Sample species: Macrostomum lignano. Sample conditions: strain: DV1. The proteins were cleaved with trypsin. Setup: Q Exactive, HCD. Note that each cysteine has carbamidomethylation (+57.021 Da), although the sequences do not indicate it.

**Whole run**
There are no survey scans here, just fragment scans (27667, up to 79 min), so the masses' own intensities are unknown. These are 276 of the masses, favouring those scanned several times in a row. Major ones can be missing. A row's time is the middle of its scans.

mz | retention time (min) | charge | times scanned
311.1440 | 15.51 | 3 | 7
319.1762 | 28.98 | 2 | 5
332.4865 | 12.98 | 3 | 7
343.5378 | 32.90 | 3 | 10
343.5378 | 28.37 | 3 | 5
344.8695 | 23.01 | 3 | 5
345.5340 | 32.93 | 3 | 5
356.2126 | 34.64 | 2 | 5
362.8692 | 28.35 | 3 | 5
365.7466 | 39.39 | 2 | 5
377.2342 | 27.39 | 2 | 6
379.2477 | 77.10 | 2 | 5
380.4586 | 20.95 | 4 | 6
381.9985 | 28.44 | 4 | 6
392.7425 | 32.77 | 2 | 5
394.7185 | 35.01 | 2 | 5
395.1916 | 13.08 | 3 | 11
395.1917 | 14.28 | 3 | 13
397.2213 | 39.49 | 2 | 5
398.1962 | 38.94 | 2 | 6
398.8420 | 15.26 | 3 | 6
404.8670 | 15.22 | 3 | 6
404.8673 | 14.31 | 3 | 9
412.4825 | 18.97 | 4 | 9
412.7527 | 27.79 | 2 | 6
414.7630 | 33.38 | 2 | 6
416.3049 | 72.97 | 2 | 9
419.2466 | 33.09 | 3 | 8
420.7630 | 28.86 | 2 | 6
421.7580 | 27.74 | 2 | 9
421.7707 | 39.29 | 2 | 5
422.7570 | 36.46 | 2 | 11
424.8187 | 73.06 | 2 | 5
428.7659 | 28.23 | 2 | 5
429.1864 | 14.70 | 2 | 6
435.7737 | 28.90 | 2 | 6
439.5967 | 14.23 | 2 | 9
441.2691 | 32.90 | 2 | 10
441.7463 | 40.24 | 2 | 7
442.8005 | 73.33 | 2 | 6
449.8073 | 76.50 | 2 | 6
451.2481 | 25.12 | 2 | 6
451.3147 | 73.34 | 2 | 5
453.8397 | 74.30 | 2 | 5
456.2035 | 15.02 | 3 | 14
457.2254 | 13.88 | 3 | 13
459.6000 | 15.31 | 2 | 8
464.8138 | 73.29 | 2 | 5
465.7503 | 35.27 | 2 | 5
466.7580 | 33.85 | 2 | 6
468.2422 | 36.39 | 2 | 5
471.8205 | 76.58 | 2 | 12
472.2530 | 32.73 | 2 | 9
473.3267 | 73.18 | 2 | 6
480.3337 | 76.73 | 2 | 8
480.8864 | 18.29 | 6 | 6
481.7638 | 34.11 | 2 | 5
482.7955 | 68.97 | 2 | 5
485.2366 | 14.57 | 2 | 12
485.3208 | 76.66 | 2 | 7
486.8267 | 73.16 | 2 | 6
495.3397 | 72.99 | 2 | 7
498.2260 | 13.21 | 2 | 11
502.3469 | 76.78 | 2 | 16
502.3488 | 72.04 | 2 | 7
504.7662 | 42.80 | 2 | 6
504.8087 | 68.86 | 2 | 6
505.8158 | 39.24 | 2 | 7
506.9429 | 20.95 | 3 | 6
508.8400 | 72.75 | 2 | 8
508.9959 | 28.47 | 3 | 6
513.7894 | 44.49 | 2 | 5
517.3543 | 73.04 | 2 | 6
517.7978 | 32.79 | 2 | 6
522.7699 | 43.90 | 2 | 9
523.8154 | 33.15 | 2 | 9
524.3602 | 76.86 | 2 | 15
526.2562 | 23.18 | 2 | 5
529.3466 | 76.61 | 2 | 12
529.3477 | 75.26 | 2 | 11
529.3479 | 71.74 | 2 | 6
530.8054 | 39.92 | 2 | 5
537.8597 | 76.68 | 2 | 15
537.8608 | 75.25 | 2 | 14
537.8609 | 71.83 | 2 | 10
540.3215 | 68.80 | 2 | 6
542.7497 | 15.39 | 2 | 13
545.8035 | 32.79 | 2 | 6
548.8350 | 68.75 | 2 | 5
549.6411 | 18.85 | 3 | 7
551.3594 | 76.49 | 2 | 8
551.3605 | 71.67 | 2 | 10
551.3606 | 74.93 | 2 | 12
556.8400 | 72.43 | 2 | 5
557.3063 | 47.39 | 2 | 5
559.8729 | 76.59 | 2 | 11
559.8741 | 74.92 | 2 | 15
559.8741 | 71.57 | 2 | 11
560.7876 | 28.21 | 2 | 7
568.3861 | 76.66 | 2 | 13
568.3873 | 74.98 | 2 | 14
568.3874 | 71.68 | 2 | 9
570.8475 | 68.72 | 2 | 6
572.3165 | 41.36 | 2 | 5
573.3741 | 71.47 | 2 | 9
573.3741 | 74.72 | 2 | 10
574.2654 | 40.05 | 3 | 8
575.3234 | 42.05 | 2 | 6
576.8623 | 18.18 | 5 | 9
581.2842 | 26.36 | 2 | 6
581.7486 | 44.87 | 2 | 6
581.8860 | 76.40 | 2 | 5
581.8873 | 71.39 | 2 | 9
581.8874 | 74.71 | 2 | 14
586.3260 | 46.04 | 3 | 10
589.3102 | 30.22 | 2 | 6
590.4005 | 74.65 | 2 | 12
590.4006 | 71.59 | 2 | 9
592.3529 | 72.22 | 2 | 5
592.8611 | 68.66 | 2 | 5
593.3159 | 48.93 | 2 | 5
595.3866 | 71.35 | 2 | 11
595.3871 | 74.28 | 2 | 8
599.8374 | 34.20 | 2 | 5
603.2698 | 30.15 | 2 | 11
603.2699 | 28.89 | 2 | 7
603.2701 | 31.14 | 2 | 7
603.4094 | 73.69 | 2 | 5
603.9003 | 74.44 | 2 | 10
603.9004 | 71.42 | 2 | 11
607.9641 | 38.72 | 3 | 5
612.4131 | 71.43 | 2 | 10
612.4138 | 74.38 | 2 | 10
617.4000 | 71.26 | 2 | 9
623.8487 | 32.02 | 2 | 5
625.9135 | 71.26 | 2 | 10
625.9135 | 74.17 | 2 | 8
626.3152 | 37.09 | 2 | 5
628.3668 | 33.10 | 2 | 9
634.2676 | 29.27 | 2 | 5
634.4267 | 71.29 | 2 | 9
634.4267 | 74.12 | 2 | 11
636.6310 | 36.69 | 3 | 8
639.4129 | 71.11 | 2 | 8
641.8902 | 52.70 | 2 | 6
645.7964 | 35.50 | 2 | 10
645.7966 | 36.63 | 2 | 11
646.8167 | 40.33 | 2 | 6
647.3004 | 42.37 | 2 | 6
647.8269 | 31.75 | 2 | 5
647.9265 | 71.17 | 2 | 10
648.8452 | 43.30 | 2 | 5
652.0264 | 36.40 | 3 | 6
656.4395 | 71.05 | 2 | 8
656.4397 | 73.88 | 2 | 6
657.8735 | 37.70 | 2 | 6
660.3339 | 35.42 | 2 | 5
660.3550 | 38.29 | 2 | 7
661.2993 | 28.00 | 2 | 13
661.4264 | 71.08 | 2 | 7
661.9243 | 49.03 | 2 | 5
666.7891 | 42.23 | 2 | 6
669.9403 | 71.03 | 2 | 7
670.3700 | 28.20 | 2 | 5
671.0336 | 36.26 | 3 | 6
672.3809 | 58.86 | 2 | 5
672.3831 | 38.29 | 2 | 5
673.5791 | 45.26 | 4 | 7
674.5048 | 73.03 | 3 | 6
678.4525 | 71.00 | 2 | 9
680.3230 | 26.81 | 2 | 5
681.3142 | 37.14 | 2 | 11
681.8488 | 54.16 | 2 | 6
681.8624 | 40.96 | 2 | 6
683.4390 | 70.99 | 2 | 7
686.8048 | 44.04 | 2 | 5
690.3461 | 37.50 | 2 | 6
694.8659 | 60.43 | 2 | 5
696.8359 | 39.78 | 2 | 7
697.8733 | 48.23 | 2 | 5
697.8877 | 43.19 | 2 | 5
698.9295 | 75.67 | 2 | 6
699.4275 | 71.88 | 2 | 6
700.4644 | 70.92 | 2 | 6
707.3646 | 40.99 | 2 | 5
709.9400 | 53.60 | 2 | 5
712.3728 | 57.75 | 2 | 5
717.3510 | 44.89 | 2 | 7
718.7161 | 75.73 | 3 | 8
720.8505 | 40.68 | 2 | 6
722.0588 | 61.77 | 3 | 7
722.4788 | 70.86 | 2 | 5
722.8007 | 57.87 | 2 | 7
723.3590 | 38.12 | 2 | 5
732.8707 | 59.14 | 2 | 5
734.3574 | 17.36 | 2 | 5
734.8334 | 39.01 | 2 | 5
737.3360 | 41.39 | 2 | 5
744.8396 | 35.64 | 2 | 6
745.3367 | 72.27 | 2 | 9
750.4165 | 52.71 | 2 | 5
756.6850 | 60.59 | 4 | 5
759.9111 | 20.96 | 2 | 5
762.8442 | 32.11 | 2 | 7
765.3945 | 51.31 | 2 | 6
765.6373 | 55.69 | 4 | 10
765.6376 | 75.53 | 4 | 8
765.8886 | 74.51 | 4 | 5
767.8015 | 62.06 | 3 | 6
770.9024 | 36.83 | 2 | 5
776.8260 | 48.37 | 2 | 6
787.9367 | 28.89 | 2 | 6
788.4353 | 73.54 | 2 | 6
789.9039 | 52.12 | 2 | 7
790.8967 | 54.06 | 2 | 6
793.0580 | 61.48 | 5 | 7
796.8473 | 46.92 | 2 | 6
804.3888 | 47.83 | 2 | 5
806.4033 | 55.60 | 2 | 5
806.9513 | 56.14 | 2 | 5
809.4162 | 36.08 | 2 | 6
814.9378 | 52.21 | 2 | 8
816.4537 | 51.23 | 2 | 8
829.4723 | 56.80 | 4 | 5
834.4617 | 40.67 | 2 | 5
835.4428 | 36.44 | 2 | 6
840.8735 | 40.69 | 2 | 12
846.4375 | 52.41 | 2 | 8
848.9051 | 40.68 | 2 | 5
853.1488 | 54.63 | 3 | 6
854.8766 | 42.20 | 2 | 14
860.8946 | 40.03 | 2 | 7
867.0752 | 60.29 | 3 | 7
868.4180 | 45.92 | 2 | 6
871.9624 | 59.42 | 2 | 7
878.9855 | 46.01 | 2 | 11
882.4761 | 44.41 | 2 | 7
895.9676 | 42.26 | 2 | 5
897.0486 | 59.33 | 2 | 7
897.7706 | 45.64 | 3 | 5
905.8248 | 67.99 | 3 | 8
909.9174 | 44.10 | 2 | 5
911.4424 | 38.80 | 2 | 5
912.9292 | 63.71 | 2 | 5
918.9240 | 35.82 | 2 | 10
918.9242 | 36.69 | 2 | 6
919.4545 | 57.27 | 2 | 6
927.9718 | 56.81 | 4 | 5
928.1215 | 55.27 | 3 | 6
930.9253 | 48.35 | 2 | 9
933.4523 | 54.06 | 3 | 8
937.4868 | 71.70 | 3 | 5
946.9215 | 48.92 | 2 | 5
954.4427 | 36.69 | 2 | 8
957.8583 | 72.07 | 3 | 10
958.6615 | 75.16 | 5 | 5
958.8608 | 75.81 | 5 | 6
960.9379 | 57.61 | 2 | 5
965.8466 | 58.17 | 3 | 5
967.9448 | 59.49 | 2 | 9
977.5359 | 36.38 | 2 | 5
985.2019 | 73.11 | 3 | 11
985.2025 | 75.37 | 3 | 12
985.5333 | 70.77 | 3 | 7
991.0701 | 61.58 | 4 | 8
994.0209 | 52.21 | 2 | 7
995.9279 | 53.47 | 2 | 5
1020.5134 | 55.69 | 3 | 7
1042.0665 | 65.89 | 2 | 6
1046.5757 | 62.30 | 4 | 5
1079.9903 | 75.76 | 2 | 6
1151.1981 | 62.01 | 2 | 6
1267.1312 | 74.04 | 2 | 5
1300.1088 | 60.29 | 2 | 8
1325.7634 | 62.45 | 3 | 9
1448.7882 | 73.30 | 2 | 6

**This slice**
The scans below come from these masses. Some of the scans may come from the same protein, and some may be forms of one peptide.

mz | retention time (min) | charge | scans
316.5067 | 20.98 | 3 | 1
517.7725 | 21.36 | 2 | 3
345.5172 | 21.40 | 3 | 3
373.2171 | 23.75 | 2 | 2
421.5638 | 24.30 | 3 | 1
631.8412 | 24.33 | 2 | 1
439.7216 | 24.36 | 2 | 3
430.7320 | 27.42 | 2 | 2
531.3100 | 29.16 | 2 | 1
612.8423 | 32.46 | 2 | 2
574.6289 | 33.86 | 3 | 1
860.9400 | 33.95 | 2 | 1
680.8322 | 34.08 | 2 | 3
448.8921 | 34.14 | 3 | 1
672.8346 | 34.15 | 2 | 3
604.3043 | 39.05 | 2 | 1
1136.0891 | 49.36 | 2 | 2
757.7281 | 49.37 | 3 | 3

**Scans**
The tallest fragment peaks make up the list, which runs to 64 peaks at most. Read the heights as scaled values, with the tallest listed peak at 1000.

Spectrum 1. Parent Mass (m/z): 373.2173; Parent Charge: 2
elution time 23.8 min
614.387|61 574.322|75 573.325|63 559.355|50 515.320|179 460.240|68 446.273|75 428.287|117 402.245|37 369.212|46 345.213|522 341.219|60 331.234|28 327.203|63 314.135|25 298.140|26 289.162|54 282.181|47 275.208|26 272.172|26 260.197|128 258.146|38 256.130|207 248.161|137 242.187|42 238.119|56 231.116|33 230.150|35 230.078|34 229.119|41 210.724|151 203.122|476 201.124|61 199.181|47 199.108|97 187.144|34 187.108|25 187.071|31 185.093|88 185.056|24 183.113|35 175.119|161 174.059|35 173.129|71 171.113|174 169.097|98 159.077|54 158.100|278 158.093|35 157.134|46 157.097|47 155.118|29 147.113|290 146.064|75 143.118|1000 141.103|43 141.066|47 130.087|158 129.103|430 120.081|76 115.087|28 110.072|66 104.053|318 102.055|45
Putative peptide: MVSPALK (high, 99%)
From: VWFD domain-containing protein (A0A1I8JE62)
What each peak is: M immonium at 104.053, y1-H2O at 129.103, y1-NH3 at 130.087, y1 at 147.113, a2 at 203.122, b2 at 231.116, internal SPA-H2O at 238.119, y2-H2O at 242.187, internal SPA at 256.130, y2 at 260.197, internal PAL at 282.181, y3 at 331.234, internal SPAL at 369.212, y4 at 428.287, y5 at 515.320, y6 at 614.387

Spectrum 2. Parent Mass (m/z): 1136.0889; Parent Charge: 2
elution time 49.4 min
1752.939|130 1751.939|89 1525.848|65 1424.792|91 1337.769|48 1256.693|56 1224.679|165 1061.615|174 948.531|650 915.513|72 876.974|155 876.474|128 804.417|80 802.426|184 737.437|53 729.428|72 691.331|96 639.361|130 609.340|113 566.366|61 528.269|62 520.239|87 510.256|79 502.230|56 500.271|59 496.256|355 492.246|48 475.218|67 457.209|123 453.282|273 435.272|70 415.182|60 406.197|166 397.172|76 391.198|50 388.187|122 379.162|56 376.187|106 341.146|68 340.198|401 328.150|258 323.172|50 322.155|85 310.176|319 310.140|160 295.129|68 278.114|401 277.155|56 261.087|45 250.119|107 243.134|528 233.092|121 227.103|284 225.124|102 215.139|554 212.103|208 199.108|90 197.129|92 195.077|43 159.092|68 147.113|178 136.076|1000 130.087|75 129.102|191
Putative peptide: ELYNPETSLYLPNKIWYK (high, 99%)
From: VWFD domain-containing protein (A0A1I8JE62)
What each peak is: y1-H2O at 129.102, y1-NH3 at 130.087, Y immonium at 136.076, y1 at 147.113, W immonium at 159.092, internal PE-CO at 199.108, internal NP at 212.103, a2 at 215.139, b2-H2O at 225.124, internal PE at 227.103, b2 at 243.134, internal YN-CO at 250.119, internal LY at 277.155, internal YN at 278.114, internal PET-H2O at 310.140, y2 at 310.176, internal PET at 328.150, internal PNK at 340.198, internal NPE at 341.146, b3-H2O at 388.187, internal LYN at 391.198, b3 at 406.197, internal PETS at 415.182, internal LPNK at 453.282, a4 at 492.246, y3 at 496.256, b4-H2O at 502.230, b4 at 520.239, internal PETSL at 528.269, y4 at 609.340, internal PNKIW at 639.361, internal PETSLY at 691.331, y5 at 737.437, internal PNKIWY at 802.426, y14++ at 876.474, y14++ M+1 at 876.974, y7 at 948.531, y8 at 1061.615, y9 at 1224.679, y10 at 1337.769, y11 at 1424.792, y12 at 1525.848, y14 at 1751.939, y14 M+1 at 1752.939

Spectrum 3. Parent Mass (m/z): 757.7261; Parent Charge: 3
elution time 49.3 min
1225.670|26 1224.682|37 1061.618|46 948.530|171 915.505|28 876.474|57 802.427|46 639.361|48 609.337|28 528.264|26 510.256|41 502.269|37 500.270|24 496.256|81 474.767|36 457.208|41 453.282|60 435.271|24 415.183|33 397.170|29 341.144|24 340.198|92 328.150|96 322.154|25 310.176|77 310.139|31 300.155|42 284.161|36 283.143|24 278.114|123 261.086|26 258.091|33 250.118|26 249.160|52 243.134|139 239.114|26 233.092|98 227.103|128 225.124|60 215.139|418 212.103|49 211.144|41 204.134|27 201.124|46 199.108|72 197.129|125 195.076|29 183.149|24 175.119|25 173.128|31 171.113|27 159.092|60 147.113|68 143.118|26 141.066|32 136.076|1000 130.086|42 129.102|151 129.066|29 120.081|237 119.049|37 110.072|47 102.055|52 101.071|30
Same neutral mass as scan 2, at another charge and at about the same time. The peaks in common include scan 2's y1, y2, y3, y4, y7, y8, y9 and y14++.
Putative peptide: ELYNPETSLYLPNKIWYK (high, 99%)
From: VWFD domain-containing protein (A0A1I8JE62)
What each peak is: a1 at 102.055, y1-H2O at 129.102, y1-NH3 at 130.086, Y immonium at 136.076, y1 at 147.113, W immonium at 159.092, internal SL-CO at 173.128, internal LP-CO at 183.149, internal PE-CO at 199.108, internal SL at 201.124, internal LP at 211.144, internal NP at 212.103, a2 at 215.139, b2-H2O at 225.124, internal PE at 227.103, b2 at 243.134, internal YN-CO at 250.118, internal YN at 278.114, internal PET-H2O at 310.139, y2 at 310.176, internal PET at 328.150, internal PNK at 340.198, internal NPE at 341.144, internal PETS at 415.183, internal LPNK at 453.282, y7++ at 474.767, y3 at 496.256, internal PETSL at 528.264, y4 at 609.337, internal PNKIW at 639.361, internal PNKIWY at 802.427, y14++ at 876.474, y7 at 948.530, y8 at 1061.618, y9 at 1224.682

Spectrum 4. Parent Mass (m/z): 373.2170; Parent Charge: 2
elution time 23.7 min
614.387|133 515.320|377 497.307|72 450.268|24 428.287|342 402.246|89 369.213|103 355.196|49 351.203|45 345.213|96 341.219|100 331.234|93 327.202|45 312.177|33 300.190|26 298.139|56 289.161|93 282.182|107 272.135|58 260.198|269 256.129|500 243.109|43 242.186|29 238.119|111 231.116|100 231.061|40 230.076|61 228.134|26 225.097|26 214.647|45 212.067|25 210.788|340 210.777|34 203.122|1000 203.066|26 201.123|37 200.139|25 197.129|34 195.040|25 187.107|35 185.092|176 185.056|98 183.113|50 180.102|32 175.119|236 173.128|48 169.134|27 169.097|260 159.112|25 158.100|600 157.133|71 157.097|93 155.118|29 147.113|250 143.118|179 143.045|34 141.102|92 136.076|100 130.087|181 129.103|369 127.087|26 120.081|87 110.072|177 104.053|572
Same precursor as scan 1 and at about the same time. Recurring here: scan 1's b2, y1, y2, y3, y4, y5 and y6.
Putative peptide: MVSPALK (high, 99%)
From: VWFD domain-containing protein (A0A1I8JE62)
What each peak is: M immonium at 104.053, y1-H2O at 129.103, y1-NH3 at 130.087, internal PA-CO at 141.102, y1 at 147.113, internal SP-CO at 157.097, internal VS-CO at 159.112, internal PA at 169.097, internal SP at 185.092, internal VS at 187.107, a2 at 203.122, y4++ at 214.647, b2 at 231.116, internal SPA-H2O at 238.119, y2-H2O at 242.186, internal SPA at 256.129, y2 at 260.198, internal PAL at 282.182, y3 at 331.234, internal VSPA at 355.196, internal SPAL at 369.213, y4 at 428.287, y5-H2O at 497.307, y5 at 515.320, y6 at 614.387

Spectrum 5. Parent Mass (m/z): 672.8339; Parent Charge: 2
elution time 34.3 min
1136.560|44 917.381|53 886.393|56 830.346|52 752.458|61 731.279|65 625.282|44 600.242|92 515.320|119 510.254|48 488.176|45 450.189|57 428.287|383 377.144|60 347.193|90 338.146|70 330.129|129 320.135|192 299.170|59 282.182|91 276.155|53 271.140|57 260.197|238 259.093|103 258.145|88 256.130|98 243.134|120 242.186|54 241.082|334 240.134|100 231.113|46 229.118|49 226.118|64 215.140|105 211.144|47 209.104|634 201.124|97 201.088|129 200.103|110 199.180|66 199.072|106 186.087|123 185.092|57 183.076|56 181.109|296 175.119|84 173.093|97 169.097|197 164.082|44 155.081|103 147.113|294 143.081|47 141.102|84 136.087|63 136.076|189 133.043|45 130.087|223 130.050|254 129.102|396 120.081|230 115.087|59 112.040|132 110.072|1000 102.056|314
Relative to scan 1, this peptide measures about 599.23 Da heavier. The peaks in common include that scan's y1, y2, y4 and y5. Shifted by that mass: that scan's b2 to 830.346 (b7 here).
Putative peptide: HAEFDMVSPALK (high, 99%)
From: VWFD domain-containing protein (A0A1I8JE62)
What each peak is: E immonium at 102.056, H immonium at 110.072, F immonium at 120.081, y1-H2O at 129.102, y1-NH3 at 130.087, internal PA-CO at 141.102, y1 at 147.113, internal PA at 169.097, internal AE-CO at 173.093, a2 at 181.109, internal AE-H2O at 183.076, internal SP at 185.092, internal AE at 201.088, b2 at 209.104, y2-H2O at 242.186, internal SPA at 256.130, y2 at 260.197, internal PAL at 282.182, b3-H2O at 320.135, b3 at 338.146, y4 at 428.287, b8-H2O++ at 450.189, y5 at 515.320, b5 at 600.242, b6 at 731.279, b7 at 830.346, b8 at 917.381, y10 at 1136.560

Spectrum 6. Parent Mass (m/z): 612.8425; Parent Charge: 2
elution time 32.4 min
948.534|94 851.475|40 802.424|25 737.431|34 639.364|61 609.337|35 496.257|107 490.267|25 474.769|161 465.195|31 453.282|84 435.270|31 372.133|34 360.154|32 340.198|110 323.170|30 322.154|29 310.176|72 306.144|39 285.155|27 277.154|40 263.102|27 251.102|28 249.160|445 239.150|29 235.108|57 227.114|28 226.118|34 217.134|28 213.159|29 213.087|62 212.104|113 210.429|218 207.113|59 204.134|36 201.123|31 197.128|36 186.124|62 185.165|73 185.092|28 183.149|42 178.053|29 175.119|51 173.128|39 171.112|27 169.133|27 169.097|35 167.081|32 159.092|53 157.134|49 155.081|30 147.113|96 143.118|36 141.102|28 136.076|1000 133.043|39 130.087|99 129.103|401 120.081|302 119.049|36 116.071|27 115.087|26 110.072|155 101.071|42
Relative to scan 3, the neutral mass is about 1046.49 Da lighter. The peaks in common include scan 3's y1, y2, y3, y4, y7 and y7++.
Putative peptide: YLPNKIWYK (high, 99%)
From: VWFD domain-containing protein (A0A1I8JE62)
What each peak is: y1-H2O at 129.103, y1-NH3 at 130.087, Y immonium at 136.076, y1 at 147.113, W immonium at 159.092, internal PN at 212.104, a2 at 249.160, b2 at 277.154, y2 at 310.176, internal PNK at 340.198, internal LPNK at 453.282, y7++ at 474.769, y3 at 496.257, y4 at 609.337, internal PNKIW at 639.364, y5 at 737.431, internal PNKIWY at 802.424, y6 at 851.475, y7 at 948.534

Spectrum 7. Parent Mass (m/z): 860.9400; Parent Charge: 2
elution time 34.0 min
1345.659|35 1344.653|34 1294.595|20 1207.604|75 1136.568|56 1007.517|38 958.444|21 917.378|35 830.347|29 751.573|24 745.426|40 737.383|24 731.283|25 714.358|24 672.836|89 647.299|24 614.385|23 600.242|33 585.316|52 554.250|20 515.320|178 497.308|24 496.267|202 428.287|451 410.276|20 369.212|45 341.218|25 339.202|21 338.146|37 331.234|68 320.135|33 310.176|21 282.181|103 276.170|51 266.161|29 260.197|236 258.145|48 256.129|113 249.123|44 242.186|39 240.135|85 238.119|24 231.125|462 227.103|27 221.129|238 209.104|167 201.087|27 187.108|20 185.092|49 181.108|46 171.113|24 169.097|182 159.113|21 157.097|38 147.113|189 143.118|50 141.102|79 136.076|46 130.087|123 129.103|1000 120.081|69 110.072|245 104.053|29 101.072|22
Compared with scan 5, this peptide measures about 376.21 Da heavier. The peaks in common include scan 5's y1, y2, y4, y5 and y10. Moved by the same mass: scan 5's b2 to 585.316 (b5 here), b3 to 714.358 (b6 here).
Putative peptide: TFKHAEFDMVSPALK (high, 99%)
From: VWFD domain-containing protein (A0A1I8JE62)
What each peak is: M immonium at 104.053, H immonium at 110.072, F immonium at 120.081, y1-H2O at 129.103, y1-NH3 at 130.087, internal PA-CO at 141.102, y1 at 147.113, internal SP-CO at 157.097, internal VS-CO at 159.113, internal PA at 169.097, internal HA-CO at 181.108, internal SP at 185.092, internal VS at 187.108, internal AE at 201.087, internal HA at 209.104, a2 at 221.129, internal SPA-H2O at 238.119, y2-H2O at 242.186, b2 at 249.123, internal SPA at 256.129, y2 at 260.197, internal KH at 266.161, internal FK at 276.170, internal PAL at 282.181, internal HAE-H2O at 320.135, y3 at 331.234, internal HAE at 338.146, internal SPAL at 369.212, y4-H2O at 410.276, y4 at 428.287, b4-H2O at 496.267, y5-H2O at 497.308, y5 at 515.320, b9++ at 554.250, b5 at 585.316, y6 at 614.385, b11++ at 647.299, y12++ at 672.836, b6 at 714.358, y7 at 745.426, b8-H2O at 958.444, y9 at 1007.517, y10 at 1136.568, y11 at 1207.604, y12 at 1344.653, y12 M+1 at 1345.659

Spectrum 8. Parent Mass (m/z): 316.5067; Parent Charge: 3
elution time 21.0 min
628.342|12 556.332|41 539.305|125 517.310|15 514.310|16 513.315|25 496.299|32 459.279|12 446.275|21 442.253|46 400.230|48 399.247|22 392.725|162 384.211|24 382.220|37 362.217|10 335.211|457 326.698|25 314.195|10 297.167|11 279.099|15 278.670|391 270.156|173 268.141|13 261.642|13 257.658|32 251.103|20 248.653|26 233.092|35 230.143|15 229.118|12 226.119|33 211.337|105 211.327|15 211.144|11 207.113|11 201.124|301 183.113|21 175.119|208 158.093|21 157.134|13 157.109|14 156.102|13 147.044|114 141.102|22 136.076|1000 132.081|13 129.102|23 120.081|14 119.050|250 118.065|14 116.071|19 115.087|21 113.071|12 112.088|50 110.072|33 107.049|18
Putative peptide: YDLPQRR (high, 99%)
From: VWFD domain-containing protein (A0A1I8JE62)
What each peak is: R-NH3 immonium at 112.088, Y immonium at 136.076, y1-H2O at 157.109, y1-NH3 at 158.093, y1 at 175.119, internal DL-CO at 201.124, internal LP at 211.144, internal PQ at 226.119, internal DL at 229.118, y3++ at 230.143, a2 at 251.103, y4-NH3++ at 270.156, y4++ at 278.670, b2 at 279.099, y2-NH3 at 314.195, y5-NH3++ at 326.698, y5++ at 335.211, internal PQR at 382.220, y6-NH3++ at 384.211, y6++ at 392.725, y3-NH3 at 442.253, y3 at 459.279, y4-NH3 at 539.305, y4 at 556.332

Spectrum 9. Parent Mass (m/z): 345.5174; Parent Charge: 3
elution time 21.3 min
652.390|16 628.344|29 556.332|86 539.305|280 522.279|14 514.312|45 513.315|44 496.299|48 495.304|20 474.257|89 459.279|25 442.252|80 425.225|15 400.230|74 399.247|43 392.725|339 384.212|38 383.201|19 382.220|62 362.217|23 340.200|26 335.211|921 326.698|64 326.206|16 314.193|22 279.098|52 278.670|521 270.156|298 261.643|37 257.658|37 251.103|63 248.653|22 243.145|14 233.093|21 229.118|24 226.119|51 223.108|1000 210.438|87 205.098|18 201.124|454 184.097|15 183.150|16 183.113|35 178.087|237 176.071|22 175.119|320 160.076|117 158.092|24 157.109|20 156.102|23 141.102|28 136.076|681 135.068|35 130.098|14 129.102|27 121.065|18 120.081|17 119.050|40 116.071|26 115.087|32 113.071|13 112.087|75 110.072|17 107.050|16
Compared with scan 8, this peptide measures about 87.03 Da heavier. The peaks in common include scan 8's y1, y3, y4, y4++, y5++ and y6++.
Putative peptide: SYDLPQRR (high, 99%)
From: VWFD domain-containing protein (A0A1I8JE62)
What each peak is: R-NH3 immonium at 112.087, Y immonium at 136.076, y1-H2O at 157.109, y1-NH3 at 158.092, y1 at 175.119, internal DL-CO at 201.124, a2 at 223.108, internal PQ at 226.119, internal DL at 229.118, b2-H2O at 233.093, b2 at 251.103, y4-NH3++ at 270.156, y4++ at 278.670, internal YD at 279.098, y2-NH3 at 314.193, y5-NH3++ at 326.698, y5++ at 335.211, internal PQR at 382.220, y6-NH3++ at 384.212, y6++ at 392.725, y3-NH3 at 442.252, y3 at 459.279, y7++ at 474.257, internal LPQR at 495.304, y4-NH3 at 539.305, y4 at 556.332, y5-NH3 at 652.390

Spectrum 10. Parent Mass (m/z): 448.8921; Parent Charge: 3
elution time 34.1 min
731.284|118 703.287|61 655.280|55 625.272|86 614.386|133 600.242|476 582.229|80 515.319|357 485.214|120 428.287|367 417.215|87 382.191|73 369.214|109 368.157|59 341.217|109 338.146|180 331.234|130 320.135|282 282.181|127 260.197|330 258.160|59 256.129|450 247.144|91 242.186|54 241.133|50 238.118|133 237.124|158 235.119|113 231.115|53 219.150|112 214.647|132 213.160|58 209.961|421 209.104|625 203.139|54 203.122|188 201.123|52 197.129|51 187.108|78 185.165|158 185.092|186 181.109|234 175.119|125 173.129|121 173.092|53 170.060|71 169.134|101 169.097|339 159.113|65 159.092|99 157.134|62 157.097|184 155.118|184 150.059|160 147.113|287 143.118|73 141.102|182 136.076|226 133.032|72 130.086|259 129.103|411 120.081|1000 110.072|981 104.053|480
Same neutral mass as scan 5, at another charge and at about the same time. Recurring here: that scan's b2, b3, b5, b6, y1, y2, y4 and y5.
Putative peptide: HAEFDMVSPALK (high, 99%)
From: VWFD domain-containing protein (A0A1I8JE62)
What each peak is: M immonium at 104.053, H immonium at 110.072, F immonium at 120.081, y1-H2O at 129.103, y1-NH3 at 130.086, internal PA-CO at 141.102, y1 at 147.113, internal SP-CO at 157.097, internal VS-CO at 159.113, internal PA at 169.097, a2 at 181.109, internal SP at 185.092, internal VS at 187.108, internal MV-CO at 203.122, b2 at 209.104, y4++ at 214.647, internal MV at 231.115, internal SPA-H2O at 238.118, y2-H2O at 242.186, internal SPA at 256.129, y5++ at 258.160, y2 at 260.197, internal PAL at 282.181, b3-H2O at 320.135, y3 at 331.234, b3 at 338.146, internal SPAL at 369.214, y4 at 428.287, b4 at 485.214, y5 at 515.319, b5-H2O at 582.229, b5 at 600.242, y6 at 614.386, a6 at 703.287, b6 at 731.284

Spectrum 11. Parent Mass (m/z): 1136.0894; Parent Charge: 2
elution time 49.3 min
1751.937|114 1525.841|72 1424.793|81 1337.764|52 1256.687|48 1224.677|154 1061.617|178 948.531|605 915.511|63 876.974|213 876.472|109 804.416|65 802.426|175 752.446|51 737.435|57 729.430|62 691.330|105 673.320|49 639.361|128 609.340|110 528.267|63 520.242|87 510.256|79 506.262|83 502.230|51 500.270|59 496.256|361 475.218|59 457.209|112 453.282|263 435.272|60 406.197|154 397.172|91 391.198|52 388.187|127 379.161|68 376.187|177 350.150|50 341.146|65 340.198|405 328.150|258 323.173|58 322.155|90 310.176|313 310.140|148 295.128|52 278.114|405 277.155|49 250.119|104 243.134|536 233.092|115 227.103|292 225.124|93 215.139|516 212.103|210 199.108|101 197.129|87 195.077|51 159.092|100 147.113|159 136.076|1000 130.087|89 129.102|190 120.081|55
The same precursor as scan 2 and at about the same time. Recurring here: scan 2's y7, y8, y9, y10, y11, y12, y14 and y14++.
Putative peptide: ELYNPETSLYLPNKIWYK (high, 99%)
From: VWFD domain-containing protein (A0A1I8JE62)
What each peak is: y1-H2O at 129.102, y1-NH3 at 130.087, Y immonium at 136.076, y1 at 147.113, W immonium at 159.092, internal PE-CO at 199.108, internal NP at 212.103, a2 at 215.139, b2-H2O at 225.124, internal PE at 227.103, b2 at 243.134, internal YN-CO at 250.119, internal LY at 277.155, internal YN at 278.114, internal PET-H2O at 310.140, y2 at 310.176, internal WY-CO at 322.155, internal PET at 328.150, internal PNK at 340.198, internal NPE at 341.146, internal WY at 350.150, b3-H2O at 388.187, internal LYN at 391.198, b3 at 406.197, internal LPNK at 453.282, y3 at 496.256, b4-H2O at 502.230, b4 at 520.242, internal PETSL at 528.267, y4 at 609.340, internal PNKIW at 639.361, internal PETSLY at 691.330, y5 at 737.435, internal PNKIWY at 802.426, y14++ at 876.472, y14++ M+1 at 876.974, y7 at 948.531, y8 at 1061.617, y9 at 1224.677, y10 at 1337.764, y11 at 1424.793, y12 at 1525.841, y14 at 1751.937

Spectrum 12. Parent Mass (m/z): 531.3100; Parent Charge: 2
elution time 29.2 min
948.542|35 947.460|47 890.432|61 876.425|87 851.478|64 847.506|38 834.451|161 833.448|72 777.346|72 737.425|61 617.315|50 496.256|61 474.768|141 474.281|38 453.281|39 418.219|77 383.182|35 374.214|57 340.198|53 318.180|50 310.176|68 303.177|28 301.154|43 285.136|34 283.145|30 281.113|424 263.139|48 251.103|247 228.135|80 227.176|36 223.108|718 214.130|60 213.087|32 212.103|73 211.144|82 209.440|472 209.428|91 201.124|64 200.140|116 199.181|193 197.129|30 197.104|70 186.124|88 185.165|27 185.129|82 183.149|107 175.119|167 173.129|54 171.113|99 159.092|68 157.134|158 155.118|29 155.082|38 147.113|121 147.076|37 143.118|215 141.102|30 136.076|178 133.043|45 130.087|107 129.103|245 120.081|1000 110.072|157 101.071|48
Against scan 6, this peptide measures about 163.07 Da lighter. Recurring here: scan 6's y1, y2, y3, y6 and y7++.
Putative peptide: LPNKIWYK (fairly high, 95%)
From: VWFD domain-containing protein (A0A1I8JE62)
What each peak is: y1-H2O at 129.103, y1-NH3 at 130.087, Y immonium at 136.076, y1 at 147.113, W immonium at 159.092, a2 at 183.149, b2 at 211.144, y2 at 310.176, b4 at 453.281, y7++ at 474.768, y3 at 496.256, y6-NH3 at 834.451, y6 at 851.478

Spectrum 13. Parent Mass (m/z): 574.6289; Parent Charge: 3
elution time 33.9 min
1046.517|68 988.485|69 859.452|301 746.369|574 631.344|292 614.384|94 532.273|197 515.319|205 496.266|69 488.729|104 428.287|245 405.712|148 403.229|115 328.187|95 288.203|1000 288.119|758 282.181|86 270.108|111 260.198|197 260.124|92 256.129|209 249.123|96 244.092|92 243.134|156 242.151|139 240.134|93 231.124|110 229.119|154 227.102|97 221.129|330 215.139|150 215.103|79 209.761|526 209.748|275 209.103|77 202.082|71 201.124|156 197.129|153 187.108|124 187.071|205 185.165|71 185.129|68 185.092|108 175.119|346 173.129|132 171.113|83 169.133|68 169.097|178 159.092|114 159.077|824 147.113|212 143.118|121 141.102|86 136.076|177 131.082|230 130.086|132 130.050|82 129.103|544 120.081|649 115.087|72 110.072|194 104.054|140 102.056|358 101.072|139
Putative peptide: TFKHAEFDMVSPALK at M+1 (fairly high, 95%)
From: VWFD domain-containing protein (A0A1I8JE62)
What each peak is: E immonium at 102.056, M immonium at 104.054, H immonium at 110.072, F immonium at 120.081, y1-H2O at 129.103, y1-NH3 at 130.086, y1 at 147.113, a2 at 221.129, b2 at 249.123, internal SPA at 256.129, y2 at 260.198, internal PAL at 282.181, y4 at 428.287, b8++ at 488.729, b4-H2O at 496.266, y5 at 515.319, y6 at 614.384

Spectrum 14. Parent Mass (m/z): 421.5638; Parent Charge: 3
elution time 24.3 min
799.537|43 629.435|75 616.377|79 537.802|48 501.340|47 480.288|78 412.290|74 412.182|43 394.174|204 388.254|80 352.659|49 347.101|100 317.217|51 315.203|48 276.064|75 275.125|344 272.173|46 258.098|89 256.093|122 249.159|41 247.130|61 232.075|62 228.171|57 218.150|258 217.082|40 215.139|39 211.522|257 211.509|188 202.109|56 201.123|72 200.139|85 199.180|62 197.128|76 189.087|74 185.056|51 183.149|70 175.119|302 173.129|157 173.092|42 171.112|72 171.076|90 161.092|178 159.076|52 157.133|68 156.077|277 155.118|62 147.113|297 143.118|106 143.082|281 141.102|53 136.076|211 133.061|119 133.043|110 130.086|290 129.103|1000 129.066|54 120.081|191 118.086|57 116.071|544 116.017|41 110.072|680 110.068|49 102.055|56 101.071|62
Putative peptide: STDCAVKLAVAK (high, 99%)
From: VWFD domain-containing protein (A0A1I8JE62)
What each peak is: y1-H2O at 129.103, y1-NH3 at 130.086, C(cam) immonium at 133.043, y1 at 147.113, a2 at 161.092, b2-H2O at 171.076, b2 at 189.087, y2-H2O at 200.139, y2-NH3 at 201.123, y2 at 218.150, y3 at 317.217, y4 at 388.254, y9++ at 480.288, y5 at 501.340, y10++ at 537.802, y6 at 629.435, y8 at 799.537

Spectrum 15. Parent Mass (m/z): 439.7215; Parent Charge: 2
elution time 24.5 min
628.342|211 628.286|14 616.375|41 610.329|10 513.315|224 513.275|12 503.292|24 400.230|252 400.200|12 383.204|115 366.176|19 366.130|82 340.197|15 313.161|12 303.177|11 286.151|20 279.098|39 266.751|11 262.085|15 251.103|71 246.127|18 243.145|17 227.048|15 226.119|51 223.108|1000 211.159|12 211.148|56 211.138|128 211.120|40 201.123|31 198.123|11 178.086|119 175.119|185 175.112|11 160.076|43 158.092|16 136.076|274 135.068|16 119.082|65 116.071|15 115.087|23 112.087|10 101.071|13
Relative to scan 9, the neutral mass is about 156.10 Da lighter. Shared peaks include that scan's b2 and y1. Shifted by that mass: that scan's y3 to 303.177 (y2 here), y4 to 400.230 (y3 here).
Putative peptide: SYDLPQR (high, 99%)
From: VWFD domain-containing protein (A0A1I8JE62)
What each peak is: Q immonium at 101.071, R-NH3 immonium at 112.087, Y immonium at 136.076, y1-NH3 at 158.092, y1 at 175.119, internal PQ-CO at 198.123, a2 at 223.108, internal PQ at 226.119, b2 at 251.103, internal YD at 279.098, y2-NH3 at 286.151, y2 at 303.177, b3 at 366.130, y3-NH3 at 383.204, y3 at 400.230, y4 at 513.315, y5-H2O at 610.329, y5 at 628.342

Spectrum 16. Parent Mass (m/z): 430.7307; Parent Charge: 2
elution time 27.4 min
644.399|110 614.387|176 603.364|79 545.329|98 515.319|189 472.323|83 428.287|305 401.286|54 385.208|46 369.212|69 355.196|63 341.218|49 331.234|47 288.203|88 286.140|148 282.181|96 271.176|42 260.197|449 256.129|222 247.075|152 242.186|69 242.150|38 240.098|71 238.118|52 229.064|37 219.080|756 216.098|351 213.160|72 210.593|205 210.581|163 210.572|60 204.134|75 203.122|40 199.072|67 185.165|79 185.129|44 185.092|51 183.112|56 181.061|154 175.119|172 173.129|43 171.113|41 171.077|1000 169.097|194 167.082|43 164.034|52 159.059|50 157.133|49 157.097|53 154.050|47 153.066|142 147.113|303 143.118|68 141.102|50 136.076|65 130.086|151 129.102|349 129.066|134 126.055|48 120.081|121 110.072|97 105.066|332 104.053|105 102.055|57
Compared with scan 1, the neutral mass is about 115.03 Da heavier. Recurring here: scan 1's y1, y2, y3, y4, y5 and y6.
Putative peptide: DMVSPALK (high, 99%)
From: VWFD domain-containing protein (A0A1I8JE62)
What each peak is: M immonium at 104.053, y1-H2O at 129.102, y1-NH3 at 130.086, y1 at 147.113, a2 at 219.080, b2-H2O at 229.064, internal SPA-H2O at 238.118, y2-H2O at 242.186, b2 at 247.075, internal SPA at 256.129, y2 at 260.197, internal PAL at 282.181, y3 at 331.234, internal VSPA at 355.196, internal SPAL at 369.212, y4 at 428.287, y5 at 515.319, y6 at 614.387

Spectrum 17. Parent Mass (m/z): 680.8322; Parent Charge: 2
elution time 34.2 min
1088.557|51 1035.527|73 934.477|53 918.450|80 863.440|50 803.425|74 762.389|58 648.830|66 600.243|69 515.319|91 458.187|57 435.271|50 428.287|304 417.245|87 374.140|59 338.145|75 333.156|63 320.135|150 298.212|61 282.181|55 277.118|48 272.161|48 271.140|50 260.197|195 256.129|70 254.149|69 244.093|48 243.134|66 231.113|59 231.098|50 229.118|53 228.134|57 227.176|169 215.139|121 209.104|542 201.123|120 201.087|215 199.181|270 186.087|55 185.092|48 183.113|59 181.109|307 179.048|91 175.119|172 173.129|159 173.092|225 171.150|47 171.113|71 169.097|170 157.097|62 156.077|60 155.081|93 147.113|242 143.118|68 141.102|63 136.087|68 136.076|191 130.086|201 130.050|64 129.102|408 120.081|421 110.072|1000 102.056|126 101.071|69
Against scan 10, this peptide measures about 16.00 Da heavier. The peaks in common include scan 10's b2, b3, b5, y1, y2, y4 and y5.
Putative peptide: HAEFDM(ox)VSPALK (high, 99%)
From: VWFD domain-containing protein (A0A1I8JE62)
What each peak is: E immonium at 102.056, H immonium at 110.072, F immonium at 120.081, y1-H2O at 129.102, y1-NH3 at 130.086, internal PA-CO at 141.102, y1 at 147.113, internal SP-CO at 157.097, internal PA at 169.097, internal AE-CO at 173.092, a2 at 181.109, internal SP at 185.092, internal AE at 201.087, b2 at 209.104, internal SPA at 256.129, y2 at 260.197, internal EF at 277.118, internal PAL at 282.181, b3-H2O at 320.135, b3 at 338.145, b6++ at 374.140, y4 at 428.287, b8-H2O++ at 458.187, y5 at 515.319, b5 at 600.243, precursor-CH4SO++ at 648.830, y10-CH4SO at 1088.557

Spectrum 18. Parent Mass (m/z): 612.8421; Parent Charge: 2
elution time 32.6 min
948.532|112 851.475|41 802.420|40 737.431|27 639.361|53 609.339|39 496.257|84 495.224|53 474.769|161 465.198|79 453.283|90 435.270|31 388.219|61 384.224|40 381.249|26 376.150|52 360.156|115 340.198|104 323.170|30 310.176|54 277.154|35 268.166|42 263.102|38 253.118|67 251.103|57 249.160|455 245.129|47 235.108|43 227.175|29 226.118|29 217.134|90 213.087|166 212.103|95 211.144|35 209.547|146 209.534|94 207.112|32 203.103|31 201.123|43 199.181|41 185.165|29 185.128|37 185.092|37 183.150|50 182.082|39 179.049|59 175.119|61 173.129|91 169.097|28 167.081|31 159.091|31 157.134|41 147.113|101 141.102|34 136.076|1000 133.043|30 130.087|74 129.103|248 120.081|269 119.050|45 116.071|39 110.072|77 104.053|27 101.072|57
The same precursor as scan 6 and at about the same time. The peaks in common include that scan's y1, y2, y3, y4, y5, y6, y7 and y7++.
Putative peptide: YLPNKIWYK (high, 99%)
From: VWFD domain-containing protein (A0A1I8JE62)
What each peak is: y1-H2O at 129.103, y1-NH3 at 130.087, Y immonium at 136.076, y1 at 147.113, W immonium at 159.091, internal LP-CO at 183.150, internal LP at 211.144, internal PN at 212.103, a2 at 249.160, b2 at 277.154, y2 at 310.176, internal PNK at 340.198, internal LPNK at 453.283, y7++ at 474.769, y3 at 496.257, y4 at 609.339, internal PNKIW at 639.361, y5 at 737.431, internal PNKIWY at 802.420, y6 at 851.475, y7 at 948.532

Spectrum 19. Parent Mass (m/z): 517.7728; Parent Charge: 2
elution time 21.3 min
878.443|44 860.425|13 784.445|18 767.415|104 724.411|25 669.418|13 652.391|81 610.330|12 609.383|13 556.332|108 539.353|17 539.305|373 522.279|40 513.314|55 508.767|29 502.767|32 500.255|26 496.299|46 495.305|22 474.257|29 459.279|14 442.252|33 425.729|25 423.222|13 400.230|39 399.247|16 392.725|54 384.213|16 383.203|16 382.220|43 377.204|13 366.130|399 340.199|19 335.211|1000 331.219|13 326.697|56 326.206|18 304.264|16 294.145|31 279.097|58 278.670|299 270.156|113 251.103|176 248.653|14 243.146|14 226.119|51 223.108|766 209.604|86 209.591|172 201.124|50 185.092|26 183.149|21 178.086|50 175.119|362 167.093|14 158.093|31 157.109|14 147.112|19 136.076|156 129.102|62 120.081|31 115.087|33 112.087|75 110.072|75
The same neutral mass as scan 9, in a different charge state and at about the same time. Shared peaks include scan 9's b2, y1, y3, y4, y4++, y5++, y6++ and y7++.
Putative peptide: SYDLPQRR (high, 99%)
From: VWFD domain-containing protein (A0A1I8JE62)
What each peak is: R-NH3 immonium at 112.087, Y immonium at 136.076, y1-H2O at 157.109, y1-NH3 at 158.093, y1 at 175.119, a2 at 223.108, internal PQ at 226.119, b2 at 251.103, y4-NH3++ at 270.156, y4++ at 278.670, internal YD at 279.097, y5-NH3++ at 326.697, y2 at 331.219, y5++ at 335.211, b3 at 366.130, internal PQR at 382.220, y6-NH3++ at 384.213, y6++ at 392.725, y3-NH3 at 442.252, y3 at 459.279, y7++ at 474.257, internal LPQR at 495.305, precursor-H2O++ at 508.767, y4-NH3 at 539.305, y4 at 556.332, y5-NH3 at 652.391, y5 at 669.418, y6-NH3 at 767.415, y6 at 784.445, b7 at 860.425

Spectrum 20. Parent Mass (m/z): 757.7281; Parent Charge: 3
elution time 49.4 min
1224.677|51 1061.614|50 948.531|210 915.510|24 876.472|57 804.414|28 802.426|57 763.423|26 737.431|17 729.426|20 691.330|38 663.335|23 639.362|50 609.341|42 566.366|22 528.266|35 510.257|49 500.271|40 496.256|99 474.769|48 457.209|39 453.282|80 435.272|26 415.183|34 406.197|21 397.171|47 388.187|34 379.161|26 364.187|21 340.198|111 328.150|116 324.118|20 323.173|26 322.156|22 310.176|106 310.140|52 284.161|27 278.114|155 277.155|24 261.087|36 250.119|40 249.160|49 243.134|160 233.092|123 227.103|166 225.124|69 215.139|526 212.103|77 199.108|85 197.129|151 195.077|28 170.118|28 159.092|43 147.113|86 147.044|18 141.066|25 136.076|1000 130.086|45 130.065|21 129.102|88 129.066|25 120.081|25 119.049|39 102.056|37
Same neutral mass as scan 2, at another charge and at about the same time. Shared peaks include scan 2's y2, y3, y4, y5, y7, y8, y9 and y14++.
Putative peptide: ELYNPETSLYLPNKIWYK (high, 99%)
From: VWFD domain-containing protein (A0A1I8JE62)
What each peak is: a1 at 102.056, y1-H2O at 129.102, y1-NH3 at 130.086, Y immonium at 136.076, y1 at 147.113, W immonium at 159.092, internal PE-CO at 199.108, internal NP at 212.103, a2 at 215.139, b2-H2O at 225.124, internal PE at 227.103, b2 at 243.134, internal LY-CO at 249.160, internal YN-CO at 250.119, internal LY at 277.155, internal YN at 278.114, internal PET-H2O at 310.140, y2 at 310.176, internal PET at 328.150, internal PNK at 340.198, internal SLY at 364.187, b3-H2O at 388.187, b3 at 406.197, internal PETS at 415.183, internal LPNK at 453.282, y7++ at 474.769, y3 at 496.256, internal PETSL at 528.266, y4 at 609.341, internal PNKIW at 639.362, internal PETSLY at 691.330, y5 at 737.431, y12++ at 763.423, internal PNKIWY at 802.426, y14++ at 876.472, y7 at 948.531, y8 at 1061.614, y9 at 1224.677

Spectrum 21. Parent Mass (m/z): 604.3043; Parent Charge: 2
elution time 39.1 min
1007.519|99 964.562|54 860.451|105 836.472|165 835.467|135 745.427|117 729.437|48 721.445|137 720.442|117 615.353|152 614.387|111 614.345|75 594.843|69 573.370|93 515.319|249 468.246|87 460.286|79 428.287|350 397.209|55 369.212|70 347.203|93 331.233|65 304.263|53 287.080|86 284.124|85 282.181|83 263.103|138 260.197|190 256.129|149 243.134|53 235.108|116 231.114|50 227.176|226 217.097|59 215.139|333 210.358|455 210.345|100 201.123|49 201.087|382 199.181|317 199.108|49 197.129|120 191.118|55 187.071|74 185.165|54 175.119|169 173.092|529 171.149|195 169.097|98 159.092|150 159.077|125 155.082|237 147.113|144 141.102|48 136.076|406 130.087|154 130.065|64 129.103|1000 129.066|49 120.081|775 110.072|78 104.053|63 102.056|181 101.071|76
Against scan 5, the neutral mass is about 137.06 Da lighter. Shared peaks include scan 5's y1, y2, y4 and y5. Moved by the same mass: that scan's b3 to 201.087 (b2 here).
Putative peptide: AEFDMVSPALK (high, 99%)
From: VWFD domain-containing protein (A0A1I8JE62)
What each peak is: E immonium at 102.056, M immonium at 104.053, F immonium at 120.081, y1-H2O at 129.103, y1-NH3 at 130.087, y1 at 147.113, a2 at 173.092, b2 at 201.087, internal SPA at 256.129, y2 at 260.197, internal PAL at 282.181, y3 at 331.233, internal SPAL at 369.212, y4 at 428.287, y5 at 515.319, y6 at 614.387, y7 at 745.427, y8 at 860.451, y9 at 1007.519

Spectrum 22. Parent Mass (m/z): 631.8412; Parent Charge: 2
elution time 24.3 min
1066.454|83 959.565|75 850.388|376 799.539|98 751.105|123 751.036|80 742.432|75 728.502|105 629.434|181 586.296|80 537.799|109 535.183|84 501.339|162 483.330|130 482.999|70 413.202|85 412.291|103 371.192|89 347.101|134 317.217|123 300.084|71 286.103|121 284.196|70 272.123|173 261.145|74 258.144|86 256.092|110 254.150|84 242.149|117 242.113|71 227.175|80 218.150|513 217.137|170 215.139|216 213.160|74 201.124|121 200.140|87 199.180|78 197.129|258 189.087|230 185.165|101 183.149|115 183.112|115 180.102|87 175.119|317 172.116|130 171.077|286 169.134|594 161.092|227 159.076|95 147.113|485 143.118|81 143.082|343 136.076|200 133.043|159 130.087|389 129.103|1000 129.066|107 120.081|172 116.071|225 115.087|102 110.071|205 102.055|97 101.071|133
Same neutral mass as scan 14, at another charge and at about the same time. Shared peaks include that scan's b2, y1, y2, y3, y5, y6, y8 and y10++.
Putative peptide: STDCAVKLAVAK (high, 99%)
From: VWFD domain-containing protein (A0A1I8JE62)
What each peak is: y1-H2O at 129.103, y1-NH3 at 130.087, C(cam) immonium at 133.043, y1 at 147.113, a2 at 161.092, b2-H2O at 171.077, b2 at 189.087, y2-H2O at 200.140, y2-NH3 at 201.124, y2 at 218.150, internal AVA at 242.149, internal LAV at 284.196, b3-H2O at 286.103, y3 at 317.217, internal DCA at 347.101, internal AVKL at 412.291, y5 at 501.339, b5 at 535.183, y10++ at 537.799, y6 at 629.434, y7 at 728.502, y8 at 799.539, y9 at 959.565

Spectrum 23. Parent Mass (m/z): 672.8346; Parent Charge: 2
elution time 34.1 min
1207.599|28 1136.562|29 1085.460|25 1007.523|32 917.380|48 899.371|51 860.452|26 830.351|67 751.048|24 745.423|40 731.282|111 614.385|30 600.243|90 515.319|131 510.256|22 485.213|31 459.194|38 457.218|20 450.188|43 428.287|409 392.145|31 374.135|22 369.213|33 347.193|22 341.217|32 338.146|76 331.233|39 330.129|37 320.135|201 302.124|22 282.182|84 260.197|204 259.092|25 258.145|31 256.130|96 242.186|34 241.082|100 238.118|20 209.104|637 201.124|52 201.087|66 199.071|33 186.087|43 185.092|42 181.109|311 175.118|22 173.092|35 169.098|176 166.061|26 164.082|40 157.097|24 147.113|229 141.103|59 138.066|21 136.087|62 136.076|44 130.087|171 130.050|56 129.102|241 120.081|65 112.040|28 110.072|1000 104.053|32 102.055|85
The same neutral mass as scan 10, in a different charge state and at about the same time. Shared peaks include that scan's b5, b6, y1, y2, y3, y4, y5 and y6.
Putative peptide: HAEFDMVSPALK (high, 99%)
From: VWFD domain-containing protein (A0A1I8JE62)
What each peak is: E immonium at 102.055, M immonium at 104.053, H immonium at 110.072, F immonium at 120.081, y1-H2O at 129.102, y1-NH3 at 130.087, internal PA-CO at 141.103, y1 at 147.113, internal SP-CO at 157.097, internal PA at 169.098, internal AE-CO at 173.092, a2 at 181.109, internal SP at 185.092, internal AE at 201.087, b2 at 209.104, internal SPA-H2O at 238.118, y2-H2O at 242.186, internal SPA at 256.130, y2 at 260.197, internal PAL at 282.182, b3-H2O at 320.135, y3 at 331.233, b3 at 338.146, internal SPAL at 369.213, internal EFD-H2O at 374.135, internal EFD at 392.145, y4 at 428.287, b8-H2O++ at 450.188, a4 at 457.218, b8++ at 459.194, b4 at 485.213, y5 at 515.319, b5 at 600.243, y6 at 614.385, b6 at 731.282, y7 at 745.423, b7 at 830.351, y8 at 860.452, b8-H2O at 899.371, b8 at 917.380, y9 at 1007.523, b10 at 1085.460, y10 at 1136.562, y11 at 1207.599

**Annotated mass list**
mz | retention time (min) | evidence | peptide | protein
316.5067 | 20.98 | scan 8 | YDLPQRR | VWFD domain-containing protein (A0A1I8JE62)
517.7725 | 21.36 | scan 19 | SYDLPQRR | VWFD domain-containing protein (A0A1I8JE62)
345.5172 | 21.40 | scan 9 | SYDLPQRR | VWFD domain-containing protein (A0A1I8JE62)
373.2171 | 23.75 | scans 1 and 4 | MVSPALK | VWFD domain-containing protein (A0A1I8JE62)
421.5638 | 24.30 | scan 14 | STDCAVKLAVAK | VWFD domain-containing protein (A0A1I8JE62)
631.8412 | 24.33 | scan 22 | STDCAVKLAVAK | VWFD domain-containing protein (A0A1I8JE62)
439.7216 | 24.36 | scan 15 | SYDLPQR | VWFD domain-containing protein (A0A1I8JE62)
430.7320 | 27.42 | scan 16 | DMVSPALK | VWFD domain-containing protein (A0A1I8JE62)
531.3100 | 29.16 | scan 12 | LPNKIWYK | VWFD domain-containing protein (A0A1I8JE62)
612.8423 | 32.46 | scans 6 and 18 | YLPNKIWYK | VWFD domain-containing protein (A0A1I8JE62)
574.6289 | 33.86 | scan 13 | TFKHAEFDMVSPALK at M+1 | VWFD domain-containing protein (A0A1I8JE62)
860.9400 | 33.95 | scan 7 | TFKHAEFDMVSPALK | VWFD domain-containing protein (A0A1I8JE62)
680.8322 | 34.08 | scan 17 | HAEFDM(ox)VSPALK | VWFD domain-containing protein (A0A1I8JE62)
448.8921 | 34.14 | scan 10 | HAEFDMVSPALK | VWFD domain-containing protein (A0A1I8JE62)
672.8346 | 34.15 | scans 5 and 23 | HAEFDMVSPALK | VWFD domain-containing protein (A0A1I8JE62)
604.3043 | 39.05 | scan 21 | AEFDMVSPALK | VWFD domain-containing protein (A0A1I8JE62)
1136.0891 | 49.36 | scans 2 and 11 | ELYNPETSLYLPNKIWYK | VWFD domain-containing protein (A0A1I8JE62)
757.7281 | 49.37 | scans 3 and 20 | ELYNPETSLYLPNKIWYK | VWFD domain-containing protein (A0A1I8JE62)

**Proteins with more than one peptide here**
- Scans 1, 2, 3, 4, 5, 6, 7, 8, 9, 10, 11, 12, 13, 14, 15, 16, 17, 18, 19, 20, 21, 22 and 23: 12 peptides of VWFD domain-containing protein (A0A1I8JE62). These scans cover residues 1648-1673, 1686-1700 and 1705-1716 of its 2081 residues.